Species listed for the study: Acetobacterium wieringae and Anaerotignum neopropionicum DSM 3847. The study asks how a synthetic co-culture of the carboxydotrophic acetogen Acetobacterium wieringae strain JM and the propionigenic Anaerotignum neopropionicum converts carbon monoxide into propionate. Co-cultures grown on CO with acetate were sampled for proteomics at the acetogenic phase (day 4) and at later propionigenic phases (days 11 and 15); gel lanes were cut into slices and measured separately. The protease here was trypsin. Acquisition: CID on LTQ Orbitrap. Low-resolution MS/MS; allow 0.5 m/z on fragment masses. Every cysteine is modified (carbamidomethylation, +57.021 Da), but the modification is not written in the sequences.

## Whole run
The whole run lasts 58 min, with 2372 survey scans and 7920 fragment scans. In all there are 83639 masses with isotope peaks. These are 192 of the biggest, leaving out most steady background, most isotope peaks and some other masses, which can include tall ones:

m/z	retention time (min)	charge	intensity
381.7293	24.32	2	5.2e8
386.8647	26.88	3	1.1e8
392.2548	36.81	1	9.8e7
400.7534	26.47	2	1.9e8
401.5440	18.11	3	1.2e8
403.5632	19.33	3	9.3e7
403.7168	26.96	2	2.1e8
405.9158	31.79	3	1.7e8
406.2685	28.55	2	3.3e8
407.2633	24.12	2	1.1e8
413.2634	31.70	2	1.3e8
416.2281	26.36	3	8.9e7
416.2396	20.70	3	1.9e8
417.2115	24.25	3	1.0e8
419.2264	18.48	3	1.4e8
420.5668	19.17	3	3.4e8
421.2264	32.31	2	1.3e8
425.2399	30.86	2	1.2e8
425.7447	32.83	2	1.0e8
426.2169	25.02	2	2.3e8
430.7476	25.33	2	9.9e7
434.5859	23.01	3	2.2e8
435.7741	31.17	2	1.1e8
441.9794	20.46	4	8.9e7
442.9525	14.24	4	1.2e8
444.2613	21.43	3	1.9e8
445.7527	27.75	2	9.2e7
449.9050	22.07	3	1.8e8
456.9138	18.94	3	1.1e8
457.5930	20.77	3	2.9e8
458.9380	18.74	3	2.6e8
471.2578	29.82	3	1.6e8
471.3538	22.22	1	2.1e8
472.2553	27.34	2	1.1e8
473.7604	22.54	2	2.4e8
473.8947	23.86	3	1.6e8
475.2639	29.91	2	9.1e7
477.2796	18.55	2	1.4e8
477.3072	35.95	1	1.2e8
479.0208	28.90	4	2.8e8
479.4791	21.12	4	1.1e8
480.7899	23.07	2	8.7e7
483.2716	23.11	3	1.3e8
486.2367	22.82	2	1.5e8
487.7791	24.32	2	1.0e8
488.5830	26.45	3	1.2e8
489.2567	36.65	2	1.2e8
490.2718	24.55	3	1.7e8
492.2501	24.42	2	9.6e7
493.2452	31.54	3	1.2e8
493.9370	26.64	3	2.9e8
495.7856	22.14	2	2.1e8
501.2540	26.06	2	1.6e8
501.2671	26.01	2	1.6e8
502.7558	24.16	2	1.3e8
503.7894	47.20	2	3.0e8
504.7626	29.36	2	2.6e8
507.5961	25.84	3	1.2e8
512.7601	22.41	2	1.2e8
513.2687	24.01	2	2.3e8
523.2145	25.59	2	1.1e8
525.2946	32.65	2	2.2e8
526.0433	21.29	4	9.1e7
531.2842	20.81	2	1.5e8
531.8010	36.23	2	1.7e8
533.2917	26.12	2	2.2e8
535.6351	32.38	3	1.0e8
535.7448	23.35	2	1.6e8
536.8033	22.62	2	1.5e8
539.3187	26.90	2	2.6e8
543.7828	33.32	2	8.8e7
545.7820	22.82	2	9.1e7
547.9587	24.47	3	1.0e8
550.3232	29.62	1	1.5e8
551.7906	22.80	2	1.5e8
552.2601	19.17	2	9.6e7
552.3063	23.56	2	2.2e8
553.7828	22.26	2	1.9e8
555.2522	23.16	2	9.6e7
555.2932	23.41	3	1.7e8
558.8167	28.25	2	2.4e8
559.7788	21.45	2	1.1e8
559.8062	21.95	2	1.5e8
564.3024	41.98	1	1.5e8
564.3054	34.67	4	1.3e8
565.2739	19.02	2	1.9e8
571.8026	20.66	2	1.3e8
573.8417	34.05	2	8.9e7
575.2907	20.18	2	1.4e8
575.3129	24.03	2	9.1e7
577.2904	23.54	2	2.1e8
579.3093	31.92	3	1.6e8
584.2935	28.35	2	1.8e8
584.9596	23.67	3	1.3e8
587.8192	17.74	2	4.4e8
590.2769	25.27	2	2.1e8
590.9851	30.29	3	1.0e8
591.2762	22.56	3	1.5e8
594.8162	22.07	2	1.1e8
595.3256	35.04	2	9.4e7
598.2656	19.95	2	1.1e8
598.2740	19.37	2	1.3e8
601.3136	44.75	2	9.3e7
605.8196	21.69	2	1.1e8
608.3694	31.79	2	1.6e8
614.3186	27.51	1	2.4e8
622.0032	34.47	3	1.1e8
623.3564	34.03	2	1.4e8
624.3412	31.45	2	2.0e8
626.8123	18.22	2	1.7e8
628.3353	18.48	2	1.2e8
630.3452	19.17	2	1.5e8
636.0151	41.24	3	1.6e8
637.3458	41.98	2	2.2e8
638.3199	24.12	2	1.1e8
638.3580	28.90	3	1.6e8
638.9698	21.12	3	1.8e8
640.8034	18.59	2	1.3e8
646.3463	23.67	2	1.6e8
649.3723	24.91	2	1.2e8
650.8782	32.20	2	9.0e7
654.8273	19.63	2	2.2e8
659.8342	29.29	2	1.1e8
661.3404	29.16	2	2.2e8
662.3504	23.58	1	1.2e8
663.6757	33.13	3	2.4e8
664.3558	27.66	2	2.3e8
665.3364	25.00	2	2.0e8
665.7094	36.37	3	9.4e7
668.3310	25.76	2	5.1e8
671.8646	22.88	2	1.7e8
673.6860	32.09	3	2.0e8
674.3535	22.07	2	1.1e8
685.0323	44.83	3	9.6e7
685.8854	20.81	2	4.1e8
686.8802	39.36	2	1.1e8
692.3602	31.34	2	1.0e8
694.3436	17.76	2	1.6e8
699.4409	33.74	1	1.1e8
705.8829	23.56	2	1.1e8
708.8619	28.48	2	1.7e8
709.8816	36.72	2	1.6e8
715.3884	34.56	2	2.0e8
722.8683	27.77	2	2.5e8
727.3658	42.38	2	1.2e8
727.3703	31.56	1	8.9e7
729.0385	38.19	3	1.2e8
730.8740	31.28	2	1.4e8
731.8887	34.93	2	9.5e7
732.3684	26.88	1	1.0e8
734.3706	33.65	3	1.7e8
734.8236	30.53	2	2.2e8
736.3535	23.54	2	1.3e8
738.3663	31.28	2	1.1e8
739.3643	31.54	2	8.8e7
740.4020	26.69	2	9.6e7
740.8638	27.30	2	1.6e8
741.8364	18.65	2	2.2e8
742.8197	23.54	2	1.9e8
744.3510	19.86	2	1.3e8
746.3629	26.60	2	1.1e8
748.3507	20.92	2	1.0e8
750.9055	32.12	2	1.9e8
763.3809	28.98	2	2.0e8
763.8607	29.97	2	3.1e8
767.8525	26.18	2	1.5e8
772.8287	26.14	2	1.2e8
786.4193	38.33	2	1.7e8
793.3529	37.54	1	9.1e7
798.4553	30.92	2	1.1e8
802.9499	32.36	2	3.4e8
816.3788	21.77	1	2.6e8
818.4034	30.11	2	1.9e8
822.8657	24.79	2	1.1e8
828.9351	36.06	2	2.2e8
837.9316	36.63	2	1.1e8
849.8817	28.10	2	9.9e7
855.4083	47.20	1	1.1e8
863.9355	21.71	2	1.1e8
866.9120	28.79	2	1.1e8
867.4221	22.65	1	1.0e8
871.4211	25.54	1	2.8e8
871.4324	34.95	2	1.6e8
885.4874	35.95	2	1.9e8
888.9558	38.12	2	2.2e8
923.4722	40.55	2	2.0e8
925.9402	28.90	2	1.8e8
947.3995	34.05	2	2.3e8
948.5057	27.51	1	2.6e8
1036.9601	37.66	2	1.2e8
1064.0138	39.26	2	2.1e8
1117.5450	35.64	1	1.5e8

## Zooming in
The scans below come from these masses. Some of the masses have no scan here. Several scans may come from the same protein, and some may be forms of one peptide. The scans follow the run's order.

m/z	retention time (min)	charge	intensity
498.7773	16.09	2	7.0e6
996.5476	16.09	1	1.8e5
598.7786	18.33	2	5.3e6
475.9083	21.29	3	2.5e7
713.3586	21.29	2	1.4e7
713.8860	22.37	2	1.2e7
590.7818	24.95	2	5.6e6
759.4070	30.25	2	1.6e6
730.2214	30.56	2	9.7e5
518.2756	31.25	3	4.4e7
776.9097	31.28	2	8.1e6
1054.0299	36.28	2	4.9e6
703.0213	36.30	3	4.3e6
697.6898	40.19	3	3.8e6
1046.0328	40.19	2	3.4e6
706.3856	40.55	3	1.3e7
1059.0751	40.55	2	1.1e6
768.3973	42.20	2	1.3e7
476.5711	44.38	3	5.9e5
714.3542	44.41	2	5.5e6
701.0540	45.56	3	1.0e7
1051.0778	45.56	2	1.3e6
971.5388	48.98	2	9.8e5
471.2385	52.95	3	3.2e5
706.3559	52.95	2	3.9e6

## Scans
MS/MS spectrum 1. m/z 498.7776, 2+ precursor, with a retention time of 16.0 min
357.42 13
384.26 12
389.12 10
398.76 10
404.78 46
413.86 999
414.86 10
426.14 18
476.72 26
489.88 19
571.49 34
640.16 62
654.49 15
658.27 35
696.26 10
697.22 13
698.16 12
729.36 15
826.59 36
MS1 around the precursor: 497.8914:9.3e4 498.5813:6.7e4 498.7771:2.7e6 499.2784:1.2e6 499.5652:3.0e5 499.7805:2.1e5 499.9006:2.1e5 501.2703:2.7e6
Assigned peaks:
| m/z | ion |
|---|---|
| 413.86 | y10(2+) |
| 640.16 | y8-H2O |
| 404.78 | y10-H2O(2+) |
| 826.59 | y10 |
| 658.27 | y8 |
| 571.49 | y7 |
First choice: GLPASPGAAAGK
Reliability: probable, 90%
Lower-ranked matches: -
Source protein: Pyruvate, phosphate dikinase (ppdK, A0A136WJ78, Anaerotignum neopropionicum)

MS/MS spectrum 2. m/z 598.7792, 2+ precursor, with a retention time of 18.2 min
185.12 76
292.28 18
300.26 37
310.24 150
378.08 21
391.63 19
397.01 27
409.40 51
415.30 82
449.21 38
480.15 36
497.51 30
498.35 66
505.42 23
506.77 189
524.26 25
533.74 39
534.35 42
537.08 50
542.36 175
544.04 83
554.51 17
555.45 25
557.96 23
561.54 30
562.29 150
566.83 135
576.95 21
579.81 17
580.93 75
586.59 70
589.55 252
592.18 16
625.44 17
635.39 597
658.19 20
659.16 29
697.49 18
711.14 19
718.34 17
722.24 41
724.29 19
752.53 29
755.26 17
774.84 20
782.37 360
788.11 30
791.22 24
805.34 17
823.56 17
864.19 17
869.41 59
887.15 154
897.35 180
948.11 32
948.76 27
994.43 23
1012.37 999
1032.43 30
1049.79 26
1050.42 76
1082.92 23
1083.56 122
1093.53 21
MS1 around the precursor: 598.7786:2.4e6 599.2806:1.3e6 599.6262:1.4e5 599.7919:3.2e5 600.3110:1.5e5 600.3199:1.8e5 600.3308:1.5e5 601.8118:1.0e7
Assigned peaks:
| m/z | ion |
|---|---|
| 1012.37 | y8 |
| 635.39 | y5 |
| 782.37 | y6 |
| 589.55 | prec-H2O(2+) |
| 506.77 | y8(2+) |
| 897.35 | y7 |
| 542.36 | y9(2+) |
| 887.15 | b8 |
| 562.29 | b5 |
| 310.24 | y2 |
| 1083.56 | y9 |
| 544.04 | b5-H2O |
| 415.30 | b4 |
| 1050.42 | b9 |
| 185.12 | b2 |
| 869.41 | b8-H2O |
| 409.40 | y3 |
| 449.21 | y7(2+) |
| 300.26 | b3 |
| 1032.43 | b9-H2O |
| 659.16 | b6 |
| 994.43 | y8-H2O |
First choice: LADDM(ox)PEVYK
Reliability: secure, 99%
Lower-ranked matches: -
Source protein: Pyruvate, phosphate dikinase (ppdK, A0A136WJ78, Anaerotignum neopropionicum)

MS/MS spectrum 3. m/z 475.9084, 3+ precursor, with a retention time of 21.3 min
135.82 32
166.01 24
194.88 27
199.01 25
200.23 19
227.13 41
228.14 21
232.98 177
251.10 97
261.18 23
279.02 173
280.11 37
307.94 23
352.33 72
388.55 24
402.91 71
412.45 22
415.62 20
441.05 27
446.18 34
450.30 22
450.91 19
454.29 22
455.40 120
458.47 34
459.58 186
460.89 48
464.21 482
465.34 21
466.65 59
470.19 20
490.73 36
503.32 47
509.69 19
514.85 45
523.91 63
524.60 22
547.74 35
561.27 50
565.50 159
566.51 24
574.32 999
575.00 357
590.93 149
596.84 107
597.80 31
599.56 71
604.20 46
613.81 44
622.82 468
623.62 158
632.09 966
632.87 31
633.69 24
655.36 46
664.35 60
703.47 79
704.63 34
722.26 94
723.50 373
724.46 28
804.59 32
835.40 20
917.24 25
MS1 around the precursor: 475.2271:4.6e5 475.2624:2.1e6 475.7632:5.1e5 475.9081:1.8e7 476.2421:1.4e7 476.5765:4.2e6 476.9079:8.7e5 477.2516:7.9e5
Assigned peaks:
| m/z | ion |
|---|---|
| 574.32 | y10(2+) |
| 632.09 | y11(2+) |
| 622.82 | y11-H2O(2+) |
| 723.50 | b6 |
| 459.58 | y8(2+) |
| 279.02 | b2 |
| 565.50 | y10-H2O(2+) |
| 251.10 | a2 |
| 703.47 | y6 |
| 402.91 | y7(2+) |
| 523.91 | y9(2+) |
| 503.32 | y4 |
| 704.63 | y6+i |
| 804.59 | y7 |
| 724.46 | b6+i |
First choice: YDTELTAEDLKK
Reliability: secure, 99%
Lower-ranked matches: -
Source protein: Pyruvate, phosphate dikinase (ppdK, A0A136WJ78, Anaerotignum neopropionicum)

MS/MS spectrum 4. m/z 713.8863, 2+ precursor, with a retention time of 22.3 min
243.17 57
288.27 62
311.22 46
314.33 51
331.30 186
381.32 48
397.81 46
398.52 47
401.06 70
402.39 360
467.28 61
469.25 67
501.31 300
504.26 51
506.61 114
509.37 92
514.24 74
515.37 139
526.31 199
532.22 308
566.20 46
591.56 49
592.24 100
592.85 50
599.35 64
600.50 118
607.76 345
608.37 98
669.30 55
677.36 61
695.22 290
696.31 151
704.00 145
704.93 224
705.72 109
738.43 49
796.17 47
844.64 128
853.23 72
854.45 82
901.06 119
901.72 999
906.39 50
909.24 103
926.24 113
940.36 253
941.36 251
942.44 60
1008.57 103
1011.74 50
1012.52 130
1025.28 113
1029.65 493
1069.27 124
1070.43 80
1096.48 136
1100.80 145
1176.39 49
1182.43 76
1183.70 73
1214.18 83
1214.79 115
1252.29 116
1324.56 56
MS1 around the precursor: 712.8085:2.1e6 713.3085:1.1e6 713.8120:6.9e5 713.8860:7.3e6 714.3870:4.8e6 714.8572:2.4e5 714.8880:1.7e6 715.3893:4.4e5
Assigned peaks:
| m/z | ion |
|---|---|
| 901.72 | y9 |
| 1029.65 | y10 |
| 402.39 | y4 |
| 607.76 | y12(2+) |
| 501.31 | y5 |
| 704.93 | prec-H2O(2+) |
| 526.31 | b5 |
| 331.30 | y3 |
| 1100.80 | y11 |
| 515.37 | y10(2+) |
| 1096.48 | b11 |
| 1012.52 | y10-NH3 |
| 844.64 | y8 |
| 600.50 | y6 |
| 1214.79 | y12 |
| 506.61 | y10-H2O(2+) |
| 1008.57 | b10-NH3 |
| 509.37 | b5-NH3 |
| 314.33 | y3-NH3 |
| 1011.74 | y10-H2O |
| 381.32 | b4-NH3 |
| 398.52 | b4 |
First choice: LVNAQGEDVVAGVR
Reliability: secure, 99%
Lower-ranked matches: -
Source protein: Pyruvate, phosphate dikinase (ppdK, A0A136WJ78, Anaerotignum neopropionicum)

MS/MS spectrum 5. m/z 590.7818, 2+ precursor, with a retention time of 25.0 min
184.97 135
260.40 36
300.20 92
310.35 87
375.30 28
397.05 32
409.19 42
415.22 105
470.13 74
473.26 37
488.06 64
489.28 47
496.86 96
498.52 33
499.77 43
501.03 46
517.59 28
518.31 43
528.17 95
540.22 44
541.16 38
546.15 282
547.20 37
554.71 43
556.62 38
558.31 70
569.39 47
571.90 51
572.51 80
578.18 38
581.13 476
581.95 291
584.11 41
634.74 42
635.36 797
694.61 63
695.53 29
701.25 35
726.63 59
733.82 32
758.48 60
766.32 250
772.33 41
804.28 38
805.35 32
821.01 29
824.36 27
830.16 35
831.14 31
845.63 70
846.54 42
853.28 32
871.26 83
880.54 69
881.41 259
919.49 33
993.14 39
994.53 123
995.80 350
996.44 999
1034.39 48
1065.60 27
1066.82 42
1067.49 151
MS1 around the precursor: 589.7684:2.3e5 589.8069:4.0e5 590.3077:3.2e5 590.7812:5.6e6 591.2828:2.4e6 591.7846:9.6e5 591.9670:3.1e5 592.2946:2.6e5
Relative to scan 2, the neutral mass is about 15.99 Da lighter. The peaks in common include scan 2's b2, b3, b4, y2, y3 and y5. Moved by the same mass: that scan's b5 to 546.15, b8 to 871.26, b9 to 1034.39, y6 to 766.32, y7 to 881.41.
Assigned peaks:
| m/z | ion |
|---|---|
| 996.44 | y8 |
| 635.36 | y5 |
| 546.15 | b5 |
| 881.41 | y7 |
| 766.32 | y6 |
| 1067.49 | y9 |
| 184.97 | b2 |
| 415.22 | b4 |
| 528.17 | b5-H2O |
| 300.20 | b3 |
| 310.35 | y2 |
| 871.26 | b8 |
| 1034.39 | b9 |
| 409.19 | y3 |
| 772.33 | b7 |
| 547.20 | b5+i |
| 853.28 | b8-H2O |
First choice: LADDMPEVYK
Reliability: secure, 99%
Lower-ranked matches: -
Source protein: Pyruvate, phosphate dikinase (ppdK, A0A136WJ78, Anaerotignum neopropionicum)

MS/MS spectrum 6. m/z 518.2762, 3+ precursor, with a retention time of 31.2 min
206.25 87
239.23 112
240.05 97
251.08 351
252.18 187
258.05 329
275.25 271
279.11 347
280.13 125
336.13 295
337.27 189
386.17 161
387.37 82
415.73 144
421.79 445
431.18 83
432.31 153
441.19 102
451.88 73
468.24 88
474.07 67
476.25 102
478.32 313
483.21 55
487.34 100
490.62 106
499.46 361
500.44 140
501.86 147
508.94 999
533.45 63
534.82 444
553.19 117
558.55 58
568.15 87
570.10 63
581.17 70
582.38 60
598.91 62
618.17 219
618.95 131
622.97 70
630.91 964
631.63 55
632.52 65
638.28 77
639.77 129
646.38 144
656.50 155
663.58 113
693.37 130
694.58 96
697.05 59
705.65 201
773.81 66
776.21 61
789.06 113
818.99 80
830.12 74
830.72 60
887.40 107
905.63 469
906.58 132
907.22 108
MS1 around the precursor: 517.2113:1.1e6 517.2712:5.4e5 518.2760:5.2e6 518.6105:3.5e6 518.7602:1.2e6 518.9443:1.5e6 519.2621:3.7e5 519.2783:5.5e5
Assigned peaks:
| m/z | ion |
|---|---|
| 508.94 | b9(2+) |
| 630.91 | b11-H2O(2+) |
| 421.79 | y7(2+) |
| 534.82 | y9(2+) |
| 478.32 | y8(2+) |
| 275.25 | y2 |
| 656.50 | y11(2+) |
| 415.73 | b7-H2O(2+) |
| 693.37 | b6-H2O |
| 639.77 | b11(2+) |
| 468.24 | b4-NH3 |
| 598.91 | y10(2+) |
First choice: QLDQILHPAFDQK
Reliability: secure, 99%
Lower-ranked matches: -
Source protein: Pyruvate, phosphate dikinase (ppdK, A0A136WJ78, Anaerotignum neopropionicum)

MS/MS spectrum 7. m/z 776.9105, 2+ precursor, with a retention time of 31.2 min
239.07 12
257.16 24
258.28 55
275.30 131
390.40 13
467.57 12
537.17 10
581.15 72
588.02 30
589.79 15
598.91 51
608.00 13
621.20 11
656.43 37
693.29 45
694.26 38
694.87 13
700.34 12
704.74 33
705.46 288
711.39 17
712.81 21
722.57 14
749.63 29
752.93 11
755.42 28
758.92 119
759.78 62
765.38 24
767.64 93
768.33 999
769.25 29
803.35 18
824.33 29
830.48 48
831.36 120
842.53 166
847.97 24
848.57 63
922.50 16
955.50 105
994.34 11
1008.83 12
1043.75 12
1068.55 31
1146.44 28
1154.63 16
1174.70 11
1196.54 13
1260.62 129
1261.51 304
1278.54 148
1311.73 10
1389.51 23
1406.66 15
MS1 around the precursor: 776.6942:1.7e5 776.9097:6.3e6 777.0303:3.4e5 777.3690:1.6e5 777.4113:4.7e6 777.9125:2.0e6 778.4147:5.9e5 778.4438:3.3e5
Same neutral mass as scan 6, in a different charge state and at about the same time. Recurring here: that scan's y2, y10(2+) and y11(2+).
Assigned peaks:
| m/z | ion |
|---|---|
| 768.33 | prec-H2O(2+) |
| 705.46 | y6 |
| 842.53 | y7 |
| 1278.54 | b11 |
| 275.30 | y2 |
| 1260.62 | b11-H2O |
| 955.50 | y8 |
| 848.57 | b7 |
| 258.28 | y2-NH3 |
| 598.91 | y10(2+) |
| 830.48 | b7-H2O |
| 656.43 | y11(2+) |
| 1068.55 | y9 |
| 257.16 | y2-H2O |
First choice: QLDQILHPAFDQK
Reliability: secure, 99%
Lower-ranked matches: -
Source protein: Pyruvate, phosphate dikinase (ppdK, A0A136WJ78, Anaerotignum neopropionicum)

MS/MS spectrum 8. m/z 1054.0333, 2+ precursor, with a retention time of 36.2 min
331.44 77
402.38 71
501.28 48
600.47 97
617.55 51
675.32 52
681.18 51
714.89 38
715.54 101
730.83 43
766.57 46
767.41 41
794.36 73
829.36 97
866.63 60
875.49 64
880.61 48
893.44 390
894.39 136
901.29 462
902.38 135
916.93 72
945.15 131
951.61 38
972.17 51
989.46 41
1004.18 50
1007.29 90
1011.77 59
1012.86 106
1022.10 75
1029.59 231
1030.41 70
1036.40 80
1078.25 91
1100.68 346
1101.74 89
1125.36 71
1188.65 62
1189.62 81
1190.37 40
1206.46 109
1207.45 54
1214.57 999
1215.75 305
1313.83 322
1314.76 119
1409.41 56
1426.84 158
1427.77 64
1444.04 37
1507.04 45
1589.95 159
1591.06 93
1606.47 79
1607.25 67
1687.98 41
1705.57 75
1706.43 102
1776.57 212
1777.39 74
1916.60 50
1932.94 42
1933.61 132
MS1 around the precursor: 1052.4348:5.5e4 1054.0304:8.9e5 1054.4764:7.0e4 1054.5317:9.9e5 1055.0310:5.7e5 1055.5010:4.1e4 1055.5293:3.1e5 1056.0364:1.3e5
Relative to scan 4, the neutral mass is about 680.29 Da heavier. Shared peaks include scan 4's y3, y4, y5, y6, y9, y10, y11 and y12. Shifted by that mass: scan 4's b5 to 1206.46 (b11 here).
Assigned peaks:
| m/z | ion |
|---|---|
| 1214.57 | y12 |
| 901.29 | y9 |
| 893.44 | b8 |
| 1100.68 | y11 |
| 1313.83 | y13 |
| 1215.75 | y12+i |
| 1029.59 | y10 |
| 1589.95 | y15 |
| 1426.84 | y14 |
| 894.39 | b8+i |
| 902.38 | y9+i |
| 945.15 | y18(2+) |
| 1314.76 | y13+i |
| 1206.46 | b11 |
| 715.54 | y7 |
| 600.47 | y6 |
| 1591.06 | y15+i |
| 1007.29 | b9 |
| 1101.74 | y11+i |
| 1189.62 | b11-NH3 |
| 331.44 | y3 |
| 794.36 | b7 |
| 402.38 | y4 |
| 1030.41 | y10+i |
| 875.49 | b8-H2O |
| 1427.77 | y14+i |
| 1188.65 | b11-H2O |
| 1207.45 | b11+i |
| 681.18 | b6 |
| 501.28 | y5 |
| 766.57 | a7 |
| 1932.94 | b19 |
| 989.46 | b9-H2O |
| 1687.98 | b16-H2O |
First choice: AM(ox)LGEYLVNAQGEDVVAGVR
Reliability: secure, 99%
Lower-ranked matches: -
Source protein: Pyruvate, phosphate dikinase (ppdK, A0A136WJ78, Anaerotignum neopropionicum)

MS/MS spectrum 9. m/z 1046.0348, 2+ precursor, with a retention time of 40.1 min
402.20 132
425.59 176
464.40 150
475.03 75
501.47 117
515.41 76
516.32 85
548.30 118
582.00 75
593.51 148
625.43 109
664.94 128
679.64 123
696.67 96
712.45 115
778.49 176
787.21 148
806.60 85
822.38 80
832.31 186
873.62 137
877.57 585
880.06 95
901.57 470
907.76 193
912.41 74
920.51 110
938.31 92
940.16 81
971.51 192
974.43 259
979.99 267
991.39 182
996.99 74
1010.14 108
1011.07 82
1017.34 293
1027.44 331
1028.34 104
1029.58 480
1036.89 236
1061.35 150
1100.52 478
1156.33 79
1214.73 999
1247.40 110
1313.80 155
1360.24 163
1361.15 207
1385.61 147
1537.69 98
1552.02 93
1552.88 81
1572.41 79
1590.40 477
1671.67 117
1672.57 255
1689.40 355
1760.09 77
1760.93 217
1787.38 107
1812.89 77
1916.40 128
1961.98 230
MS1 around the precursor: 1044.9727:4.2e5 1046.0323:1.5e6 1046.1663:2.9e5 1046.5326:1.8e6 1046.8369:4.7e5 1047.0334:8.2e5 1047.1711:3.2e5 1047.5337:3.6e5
Against scan 8, the neutral mass is about 16.00 Da lighter. Recurring here: that scan's y4, y5, y9, y10, y11, y12 and y13. Moved by the same mass: scan 8's b7 to 778.49, b8 to 877.57, b9 to 991.39.
Assigned peaks:
| m/z | ion |
|---|---|
| 1214.73 | y12 |
| 877.57 | b8 |
| 1029.58 | y10 |
| 1100.52 | y11 |
| 901.57 | y9 |
| 974.43 | b9-NH3 |
| 1760.93 | b17 |
| 991.39 | b9 |
| 778.49 | b7 |
| 1313.80 | y13 |
| 402.20 | y4 |
| 501.47 | y5 |
| 515.41 | y10(2+) |
First choice: AMLGEYLVNAQGEDVVAGVR
Reliability: secure, 99%
Lower-ranked matches: -
Source protein: Pyruvate, phosphate dikinase (ppdK, A0A136WJ78, Anaerotignum neopropionicum)

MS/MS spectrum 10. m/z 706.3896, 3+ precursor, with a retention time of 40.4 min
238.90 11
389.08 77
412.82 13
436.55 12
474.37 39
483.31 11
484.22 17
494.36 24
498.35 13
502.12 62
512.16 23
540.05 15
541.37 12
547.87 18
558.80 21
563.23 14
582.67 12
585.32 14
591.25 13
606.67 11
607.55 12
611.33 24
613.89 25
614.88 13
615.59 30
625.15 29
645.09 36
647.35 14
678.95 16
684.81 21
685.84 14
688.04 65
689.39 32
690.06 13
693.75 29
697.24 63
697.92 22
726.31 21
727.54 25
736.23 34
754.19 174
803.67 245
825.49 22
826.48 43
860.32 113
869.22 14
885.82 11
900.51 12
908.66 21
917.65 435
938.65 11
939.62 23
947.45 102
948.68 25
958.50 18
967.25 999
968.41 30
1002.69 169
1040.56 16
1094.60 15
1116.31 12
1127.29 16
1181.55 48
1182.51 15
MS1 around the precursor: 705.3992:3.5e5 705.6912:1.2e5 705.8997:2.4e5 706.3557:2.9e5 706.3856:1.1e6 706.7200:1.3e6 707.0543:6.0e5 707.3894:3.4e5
Assigned peaks:
| m/z | ion |
|---|---|
| 967.25 | y17(2+) |
| 917.65 | y16(2+) |
| 803.67 | y14(2+) |
| 754.19 | y13(2+) |
| 1002.69 | y18(2+) |
| 860.32 | y15(2+) |
| 947.45 | y8-H2O |
| 736.23 | y6 |
| 689.39 | y12(2+) |
| 625.15 | y11(2+) |
| 611.33 | b6 |
| 494.36 | b5-H2O |
| 512.16 | b5 |
First choice: IAVDLVEEGLITKEEALM(ox)K
Reliability: secure, 99%
Lower-ranked matches: -
Source protein: Pyruvate, phosphate dikinase (ppdK, A0A136WJ78, Anaerotignum neopropionicum)

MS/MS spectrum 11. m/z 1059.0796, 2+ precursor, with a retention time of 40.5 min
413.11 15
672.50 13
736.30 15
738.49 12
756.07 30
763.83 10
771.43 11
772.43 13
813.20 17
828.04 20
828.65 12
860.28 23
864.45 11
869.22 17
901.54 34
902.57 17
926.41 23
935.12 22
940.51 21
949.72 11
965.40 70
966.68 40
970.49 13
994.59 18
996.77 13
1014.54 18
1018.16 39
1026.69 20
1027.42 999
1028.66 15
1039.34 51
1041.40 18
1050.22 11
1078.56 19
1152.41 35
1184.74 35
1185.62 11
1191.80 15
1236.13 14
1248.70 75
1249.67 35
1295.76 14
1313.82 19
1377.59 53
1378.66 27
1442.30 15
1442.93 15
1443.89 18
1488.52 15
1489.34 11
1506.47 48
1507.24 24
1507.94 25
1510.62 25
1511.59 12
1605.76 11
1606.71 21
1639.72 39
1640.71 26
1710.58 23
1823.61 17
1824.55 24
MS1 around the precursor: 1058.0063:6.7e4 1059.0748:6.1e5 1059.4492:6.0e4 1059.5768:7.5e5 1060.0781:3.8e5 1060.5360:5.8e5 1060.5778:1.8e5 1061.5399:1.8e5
Assigned peaks:
| m/z | ion |
|---|---|
| 1248.70 | y11 |
| 965.40 | y8 |
| 1377.59 | y12 |
| 1039.34 | b10 |
| 1506.47 | y13 |
| 1639.72 | b15 |
| 1249.67 | y11+i |
| 1152.41 | b11 |
| 1378.66 | y12+i |
| 1640.71 | b15+i |
| 1510.62 | b14 |
| 926.41 | b9 |
| 1710.58 | b16 |
| 1511.59 | b14+i |
First choice: IAVDLVEEGLITKEEALM(ox)K
Reliability: secure, 99%
Lower-ranked matches: -
Source protein: Pyruvate, phosphate dikinase (ppdK, A0A136WJ78, Anaerotignum neopropionicum)

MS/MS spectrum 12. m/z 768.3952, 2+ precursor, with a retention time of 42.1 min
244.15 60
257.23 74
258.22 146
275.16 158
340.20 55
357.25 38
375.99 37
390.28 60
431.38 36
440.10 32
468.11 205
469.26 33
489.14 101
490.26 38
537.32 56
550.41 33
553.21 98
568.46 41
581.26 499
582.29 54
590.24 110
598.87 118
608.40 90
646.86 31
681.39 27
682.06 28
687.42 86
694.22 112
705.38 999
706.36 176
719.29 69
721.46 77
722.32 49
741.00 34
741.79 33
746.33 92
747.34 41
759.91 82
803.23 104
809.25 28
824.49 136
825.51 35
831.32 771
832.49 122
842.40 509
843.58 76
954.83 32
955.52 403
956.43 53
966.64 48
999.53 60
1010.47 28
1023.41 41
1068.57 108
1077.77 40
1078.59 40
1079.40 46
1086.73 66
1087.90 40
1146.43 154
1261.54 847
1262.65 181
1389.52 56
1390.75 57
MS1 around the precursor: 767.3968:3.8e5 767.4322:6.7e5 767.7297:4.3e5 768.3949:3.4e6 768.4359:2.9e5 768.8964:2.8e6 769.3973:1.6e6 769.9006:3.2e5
Relative to scan 7, this peptide measures about 17.03 Da lighter. Shared peaks include that scan's y2, y6, y7, y8, y9 and y10(2+). Moved by the same mass: that scan's b7 to 831.32, b11 to 1261.54.
Assigned peaks:
| m/z | ion |
|---|---|
| 705.38 | y6 |
| 1261.54 | b11 |
| 831.32 | b7 |
| 842.40 | y7 |
| 581.26 | b5 |
| 955.52 | y8 |
| 468.11 | b4 |
| 1262.65 | b11+i |
| 706.36 | y6+i |
| 275.16 | y2 |
| 1146.43 | b10 |
| 258.22 | y2-NH3 |
| 824.49 | y7-H2O |
| 832.49 | b7+i |
| 598.87 | y10(2+) |
| 694.22 | b6 |
| 1068.57 | y9 |
| 553.21 | a5 |
| 608.40 | y5 |
| 687.42 | y6-H2O |
| 843.58 | y7+i |
| 257.23 | y2-H2O |
| 390.28 | y3 |
| 999.53 | b9 |
| 537.32 | y4 |
| 1389.52 | b12 |
| 340.20 | b3 |
| 582.29 | b5+i |
| 956.43 | y8+i |
| 469.26 | b4+i |
| 440.10 | a4 |
First choice: (pyro)-QLDQILHPAFDQK
Reliability: secure, 99%
Lower-ranked matches: -
Source protein: Pyruvate, phosphate dikinase (ppdK, A0A136WJ78, Anaerotignum neopropionicum)

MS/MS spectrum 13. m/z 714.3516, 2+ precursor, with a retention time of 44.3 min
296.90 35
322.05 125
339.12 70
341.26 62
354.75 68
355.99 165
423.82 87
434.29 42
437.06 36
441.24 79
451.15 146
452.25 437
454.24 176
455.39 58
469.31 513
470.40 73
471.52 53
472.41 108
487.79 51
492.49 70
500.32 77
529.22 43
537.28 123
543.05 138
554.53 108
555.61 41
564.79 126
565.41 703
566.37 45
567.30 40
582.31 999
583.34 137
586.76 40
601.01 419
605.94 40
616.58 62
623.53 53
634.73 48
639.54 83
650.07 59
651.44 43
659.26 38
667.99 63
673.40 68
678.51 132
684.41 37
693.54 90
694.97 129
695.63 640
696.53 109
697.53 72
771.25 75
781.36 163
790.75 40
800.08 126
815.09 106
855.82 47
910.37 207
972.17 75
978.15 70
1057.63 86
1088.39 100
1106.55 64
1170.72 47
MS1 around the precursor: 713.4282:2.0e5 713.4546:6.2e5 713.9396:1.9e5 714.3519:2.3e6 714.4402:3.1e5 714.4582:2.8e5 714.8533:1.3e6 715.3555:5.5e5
Assigned peaks:
| m/z | ion |
|---|---|
| 910.37 | y8 |
| 355.99 | y6(2+) |
| 781.36 | y7 |
| 322.05 | y2 |
| 1088.39 | b10-H2O |
| 1057.63 | y9 |
| 500.32 | b4-H2O |
| 771.25 | b7-H2O |
| 1106.55 | b10 |
| 1170.72 | y10 |
| 529.22 | y9(2+) |
First choice: EQLFEAAM(ox)AVFR
Reliability: probable, 90%
Lower-ranked matches: -
Source protein: Pyruvate, phosphate dikinase (ppdK, A0A136WJ78, Anaerotignum neopropionicum)

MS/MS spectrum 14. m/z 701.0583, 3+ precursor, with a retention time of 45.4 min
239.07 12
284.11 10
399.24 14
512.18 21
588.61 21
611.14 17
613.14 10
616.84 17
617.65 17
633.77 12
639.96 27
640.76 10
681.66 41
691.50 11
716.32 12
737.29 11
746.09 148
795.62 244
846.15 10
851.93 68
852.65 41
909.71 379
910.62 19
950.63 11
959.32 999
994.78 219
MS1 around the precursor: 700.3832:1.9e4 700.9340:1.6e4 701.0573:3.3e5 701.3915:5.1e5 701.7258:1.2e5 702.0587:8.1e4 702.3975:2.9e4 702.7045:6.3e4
Against scan 10, the neutral mass is about 15.99 Da lighter. Shared peaks include that scan's b5. Moved by the same mass, divided by the ion's charge: scan 10's y12(2+) to 681.66, y13(2+) to 746.09, y14(2+) to 795.62, y15(2+) to 851.93, y16(2+) to 909.71.
Assigned peaks:
| m/z | ion |
|---|---|
| 959.32 | y17(2+) |
| 909.71 | y16(2+) |
| 795.62 | y14(2+) |
| 994.78 | y18(2+) |
| 746.09 | y13(2+) |
| 851.93 | y15(2+) |
| 681.66 | y12(2+) |
| 639.96 | y17(3+) |
| 512.18 | b5 |
| 588.61 | y10(2+) |
First choice: IAVDLVEEGLITKEEALMK
Reliability: secure, 99%
Lower-ranked matches: -
Source protein: Pyruvate, phosphate dikinase (ppdK, A0A136WJ78, Anaerotignum neopropionicum)

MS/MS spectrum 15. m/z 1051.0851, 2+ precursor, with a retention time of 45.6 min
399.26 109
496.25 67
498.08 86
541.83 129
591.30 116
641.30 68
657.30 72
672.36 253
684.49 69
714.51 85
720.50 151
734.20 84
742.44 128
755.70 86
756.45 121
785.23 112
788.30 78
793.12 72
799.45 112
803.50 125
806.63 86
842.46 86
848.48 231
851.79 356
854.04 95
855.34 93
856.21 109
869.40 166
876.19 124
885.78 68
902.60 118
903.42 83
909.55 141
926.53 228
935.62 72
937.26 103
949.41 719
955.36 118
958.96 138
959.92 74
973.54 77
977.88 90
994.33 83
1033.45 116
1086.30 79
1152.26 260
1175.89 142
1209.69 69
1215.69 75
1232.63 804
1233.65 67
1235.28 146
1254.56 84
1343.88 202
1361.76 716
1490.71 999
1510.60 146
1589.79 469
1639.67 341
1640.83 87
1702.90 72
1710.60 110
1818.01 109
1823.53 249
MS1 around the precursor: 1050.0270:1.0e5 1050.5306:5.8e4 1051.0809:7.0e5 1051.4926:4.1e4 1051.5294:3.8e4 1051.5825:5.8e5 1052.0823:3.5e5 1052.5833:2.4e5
The same neutral mass as scan 14, at another charge and at about the same time. The peaks in common include that scan's y15(2+), y16(2+), y17(2+) and y18(2+).
Assigned peaks:
| m/z | ion |
|---|---|
| 1490.71 | y13 |
| 1232.63 | y11 |
| 949.41 | y8 |
| 1361.76 | y12 |
| 1589.79 | y14 |
| 851.79 | y15(2+) |
| 1639.67 | b15 |
| 848.48 | y7 |
| 926.53 | b9 |
| 869.40 | b8 |
| 720.50 | y6 |
| 1510.60 | b14 |
| 909.55 | y16(2+) |
| 958.96 | y17(2+) |
| 591.30 | y5 |
| 399.26 | b4 |
| 1818.01 | y16 |
| 1640.83 | b15+i |
| 994.33 | y18(2+) |
| 1215.69 | y11-NH3 |
| 1702.90 | y15 |
| 1233.65 | y11+i |
First choice: IAVDLVEEGLITKEEALMK
Reliability: probable, 90%
Lower-ranked matches: -
Source protein: Pyruvate, phosphate dikinase (ppdK, A0A136WJ78, Anaerotignum neopropionicum)

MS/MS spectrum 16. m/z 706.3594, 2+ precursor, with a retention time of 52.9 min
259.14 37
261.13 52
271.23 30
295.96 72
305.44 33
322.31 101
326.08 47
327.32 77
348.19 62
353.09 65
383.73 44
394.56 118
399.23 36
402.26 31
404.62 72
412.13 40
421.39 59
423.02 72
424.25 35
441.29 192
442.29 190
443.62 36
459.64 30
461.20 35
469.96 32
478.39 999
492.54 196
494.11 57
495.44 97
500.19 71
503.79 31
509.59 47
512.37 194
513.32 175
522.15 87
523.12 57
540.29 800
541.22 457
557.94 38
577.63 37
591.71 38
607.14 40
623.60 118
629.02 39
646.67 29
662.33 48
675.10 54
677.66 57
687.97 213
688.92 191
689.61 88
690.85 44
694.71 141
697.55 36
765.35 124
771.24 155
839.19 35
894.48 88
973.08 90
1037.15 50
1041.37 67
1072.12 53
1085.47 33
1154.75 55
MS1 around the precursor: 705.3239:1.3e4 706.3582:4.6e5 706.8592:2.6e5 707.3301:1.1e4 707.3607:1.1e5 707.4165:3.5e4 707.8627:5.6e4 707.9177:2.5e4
Relative to scan 13, the neutral mass is about 15.98 Da lighter. The peaks in common include that scan's y2. Shifted by that mass: that scan's y7 to 765.35, y8 to 894.48, y10 to 1154.75.
Assigned peaks:
| m/z | ion |
|---|---|
| 492.54 | y4 |
| 512.37 | y9-H2O(2+) |
| 694.71 | y6 |
| 765.35 | y7 |
| 623.60 | y5 |
| 322.31 | y2 |
| 894.48 | y8 |
| 421.39 | y3 |
| 1154.75 | y10 |
| 697.55 | prec-H2O(2+) |
First choice: EQLFEAAMAVFR
Reliability: secure, 99%
Lower-ranked matches: -
Source protein: Pyruvate, phosphate dikinase (ppdK, A0A136WJ78, Anaerotignum neopropionicum)

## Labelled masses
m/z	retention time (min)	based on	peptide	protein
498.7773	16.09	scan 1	GLPASPGAAAGK	ppdK
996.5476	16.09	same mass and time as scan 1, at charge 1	GLPASPGAAAGK	ppdK
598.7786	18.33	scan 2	LADDM(ox)PEVYK	ppdK
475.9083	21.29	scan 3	YDTELTAEDLKK	ppdK
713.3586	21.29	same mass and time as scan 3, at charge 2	YDTELTAEDLKK	ppdK
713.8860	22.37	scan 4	LVNAQGEDVVAGVR	ppdK
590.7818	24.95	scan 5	LADDMPEVYK	ppdK
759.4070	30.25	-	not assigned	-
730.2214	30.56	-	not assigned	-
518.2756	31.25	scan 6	QLDQILHPAFDQK	ppdK
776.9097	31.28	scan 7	QLDQILHPAFDQK	ppdK
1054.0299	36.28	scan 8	AM(ox)LGEYLVNAQGEDVVAGVR	ppdK
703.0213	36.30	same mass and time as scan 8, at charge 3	AM(ox)LGEYLVNAQGEDVVAGVR	ppdK
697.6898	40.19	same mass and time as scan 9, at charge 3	AMLGEYLVNAQGEDVVAGVR	ppdK
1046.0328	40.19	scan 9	AMLGEYLVNAQGEDVVAGVR	ppdK
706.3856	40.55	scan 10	IAVDLVEEGLITKEEALM(ox)K	ppdK
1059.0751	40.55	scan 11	IAVDLVEEGLITKEEALM(ox)K	ppdK
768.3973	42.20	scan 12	(pyro)-QLDQILHPAFDQK	ppdK
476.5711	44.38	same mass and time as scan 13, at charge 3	EQLFEAAM(ox)AVFR	ppdK
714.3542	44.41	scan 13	EQLFEAAM(ox)AVFR	ppdK
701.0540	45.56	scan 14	IAVDLVEEGLITKEEALMK	ppdK
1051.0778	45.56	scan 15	IAVDLVEEGLITKEEALMK	ppdK
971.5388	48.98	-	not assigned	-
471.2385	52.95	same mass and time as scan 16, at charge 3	EQLFEAAMAVFR	ppdK
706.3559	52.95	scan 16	EQLFEAAMAVFR	ppdK

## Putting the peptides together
- Scans 1, 2, 3, 4, 5, 6, 7, 8, 9, 10, 11, 12, 13, 14, 15 and 16: 8 peptides of Pyruvate, phosphate dikinase (ppdK, A0A136WJ78, Anaerotignum neopropionicum). These scans cover residues 168-179, 202-213, 267-286, 294-303, 349-367, 372-384 and 395-406 of its 881 residues.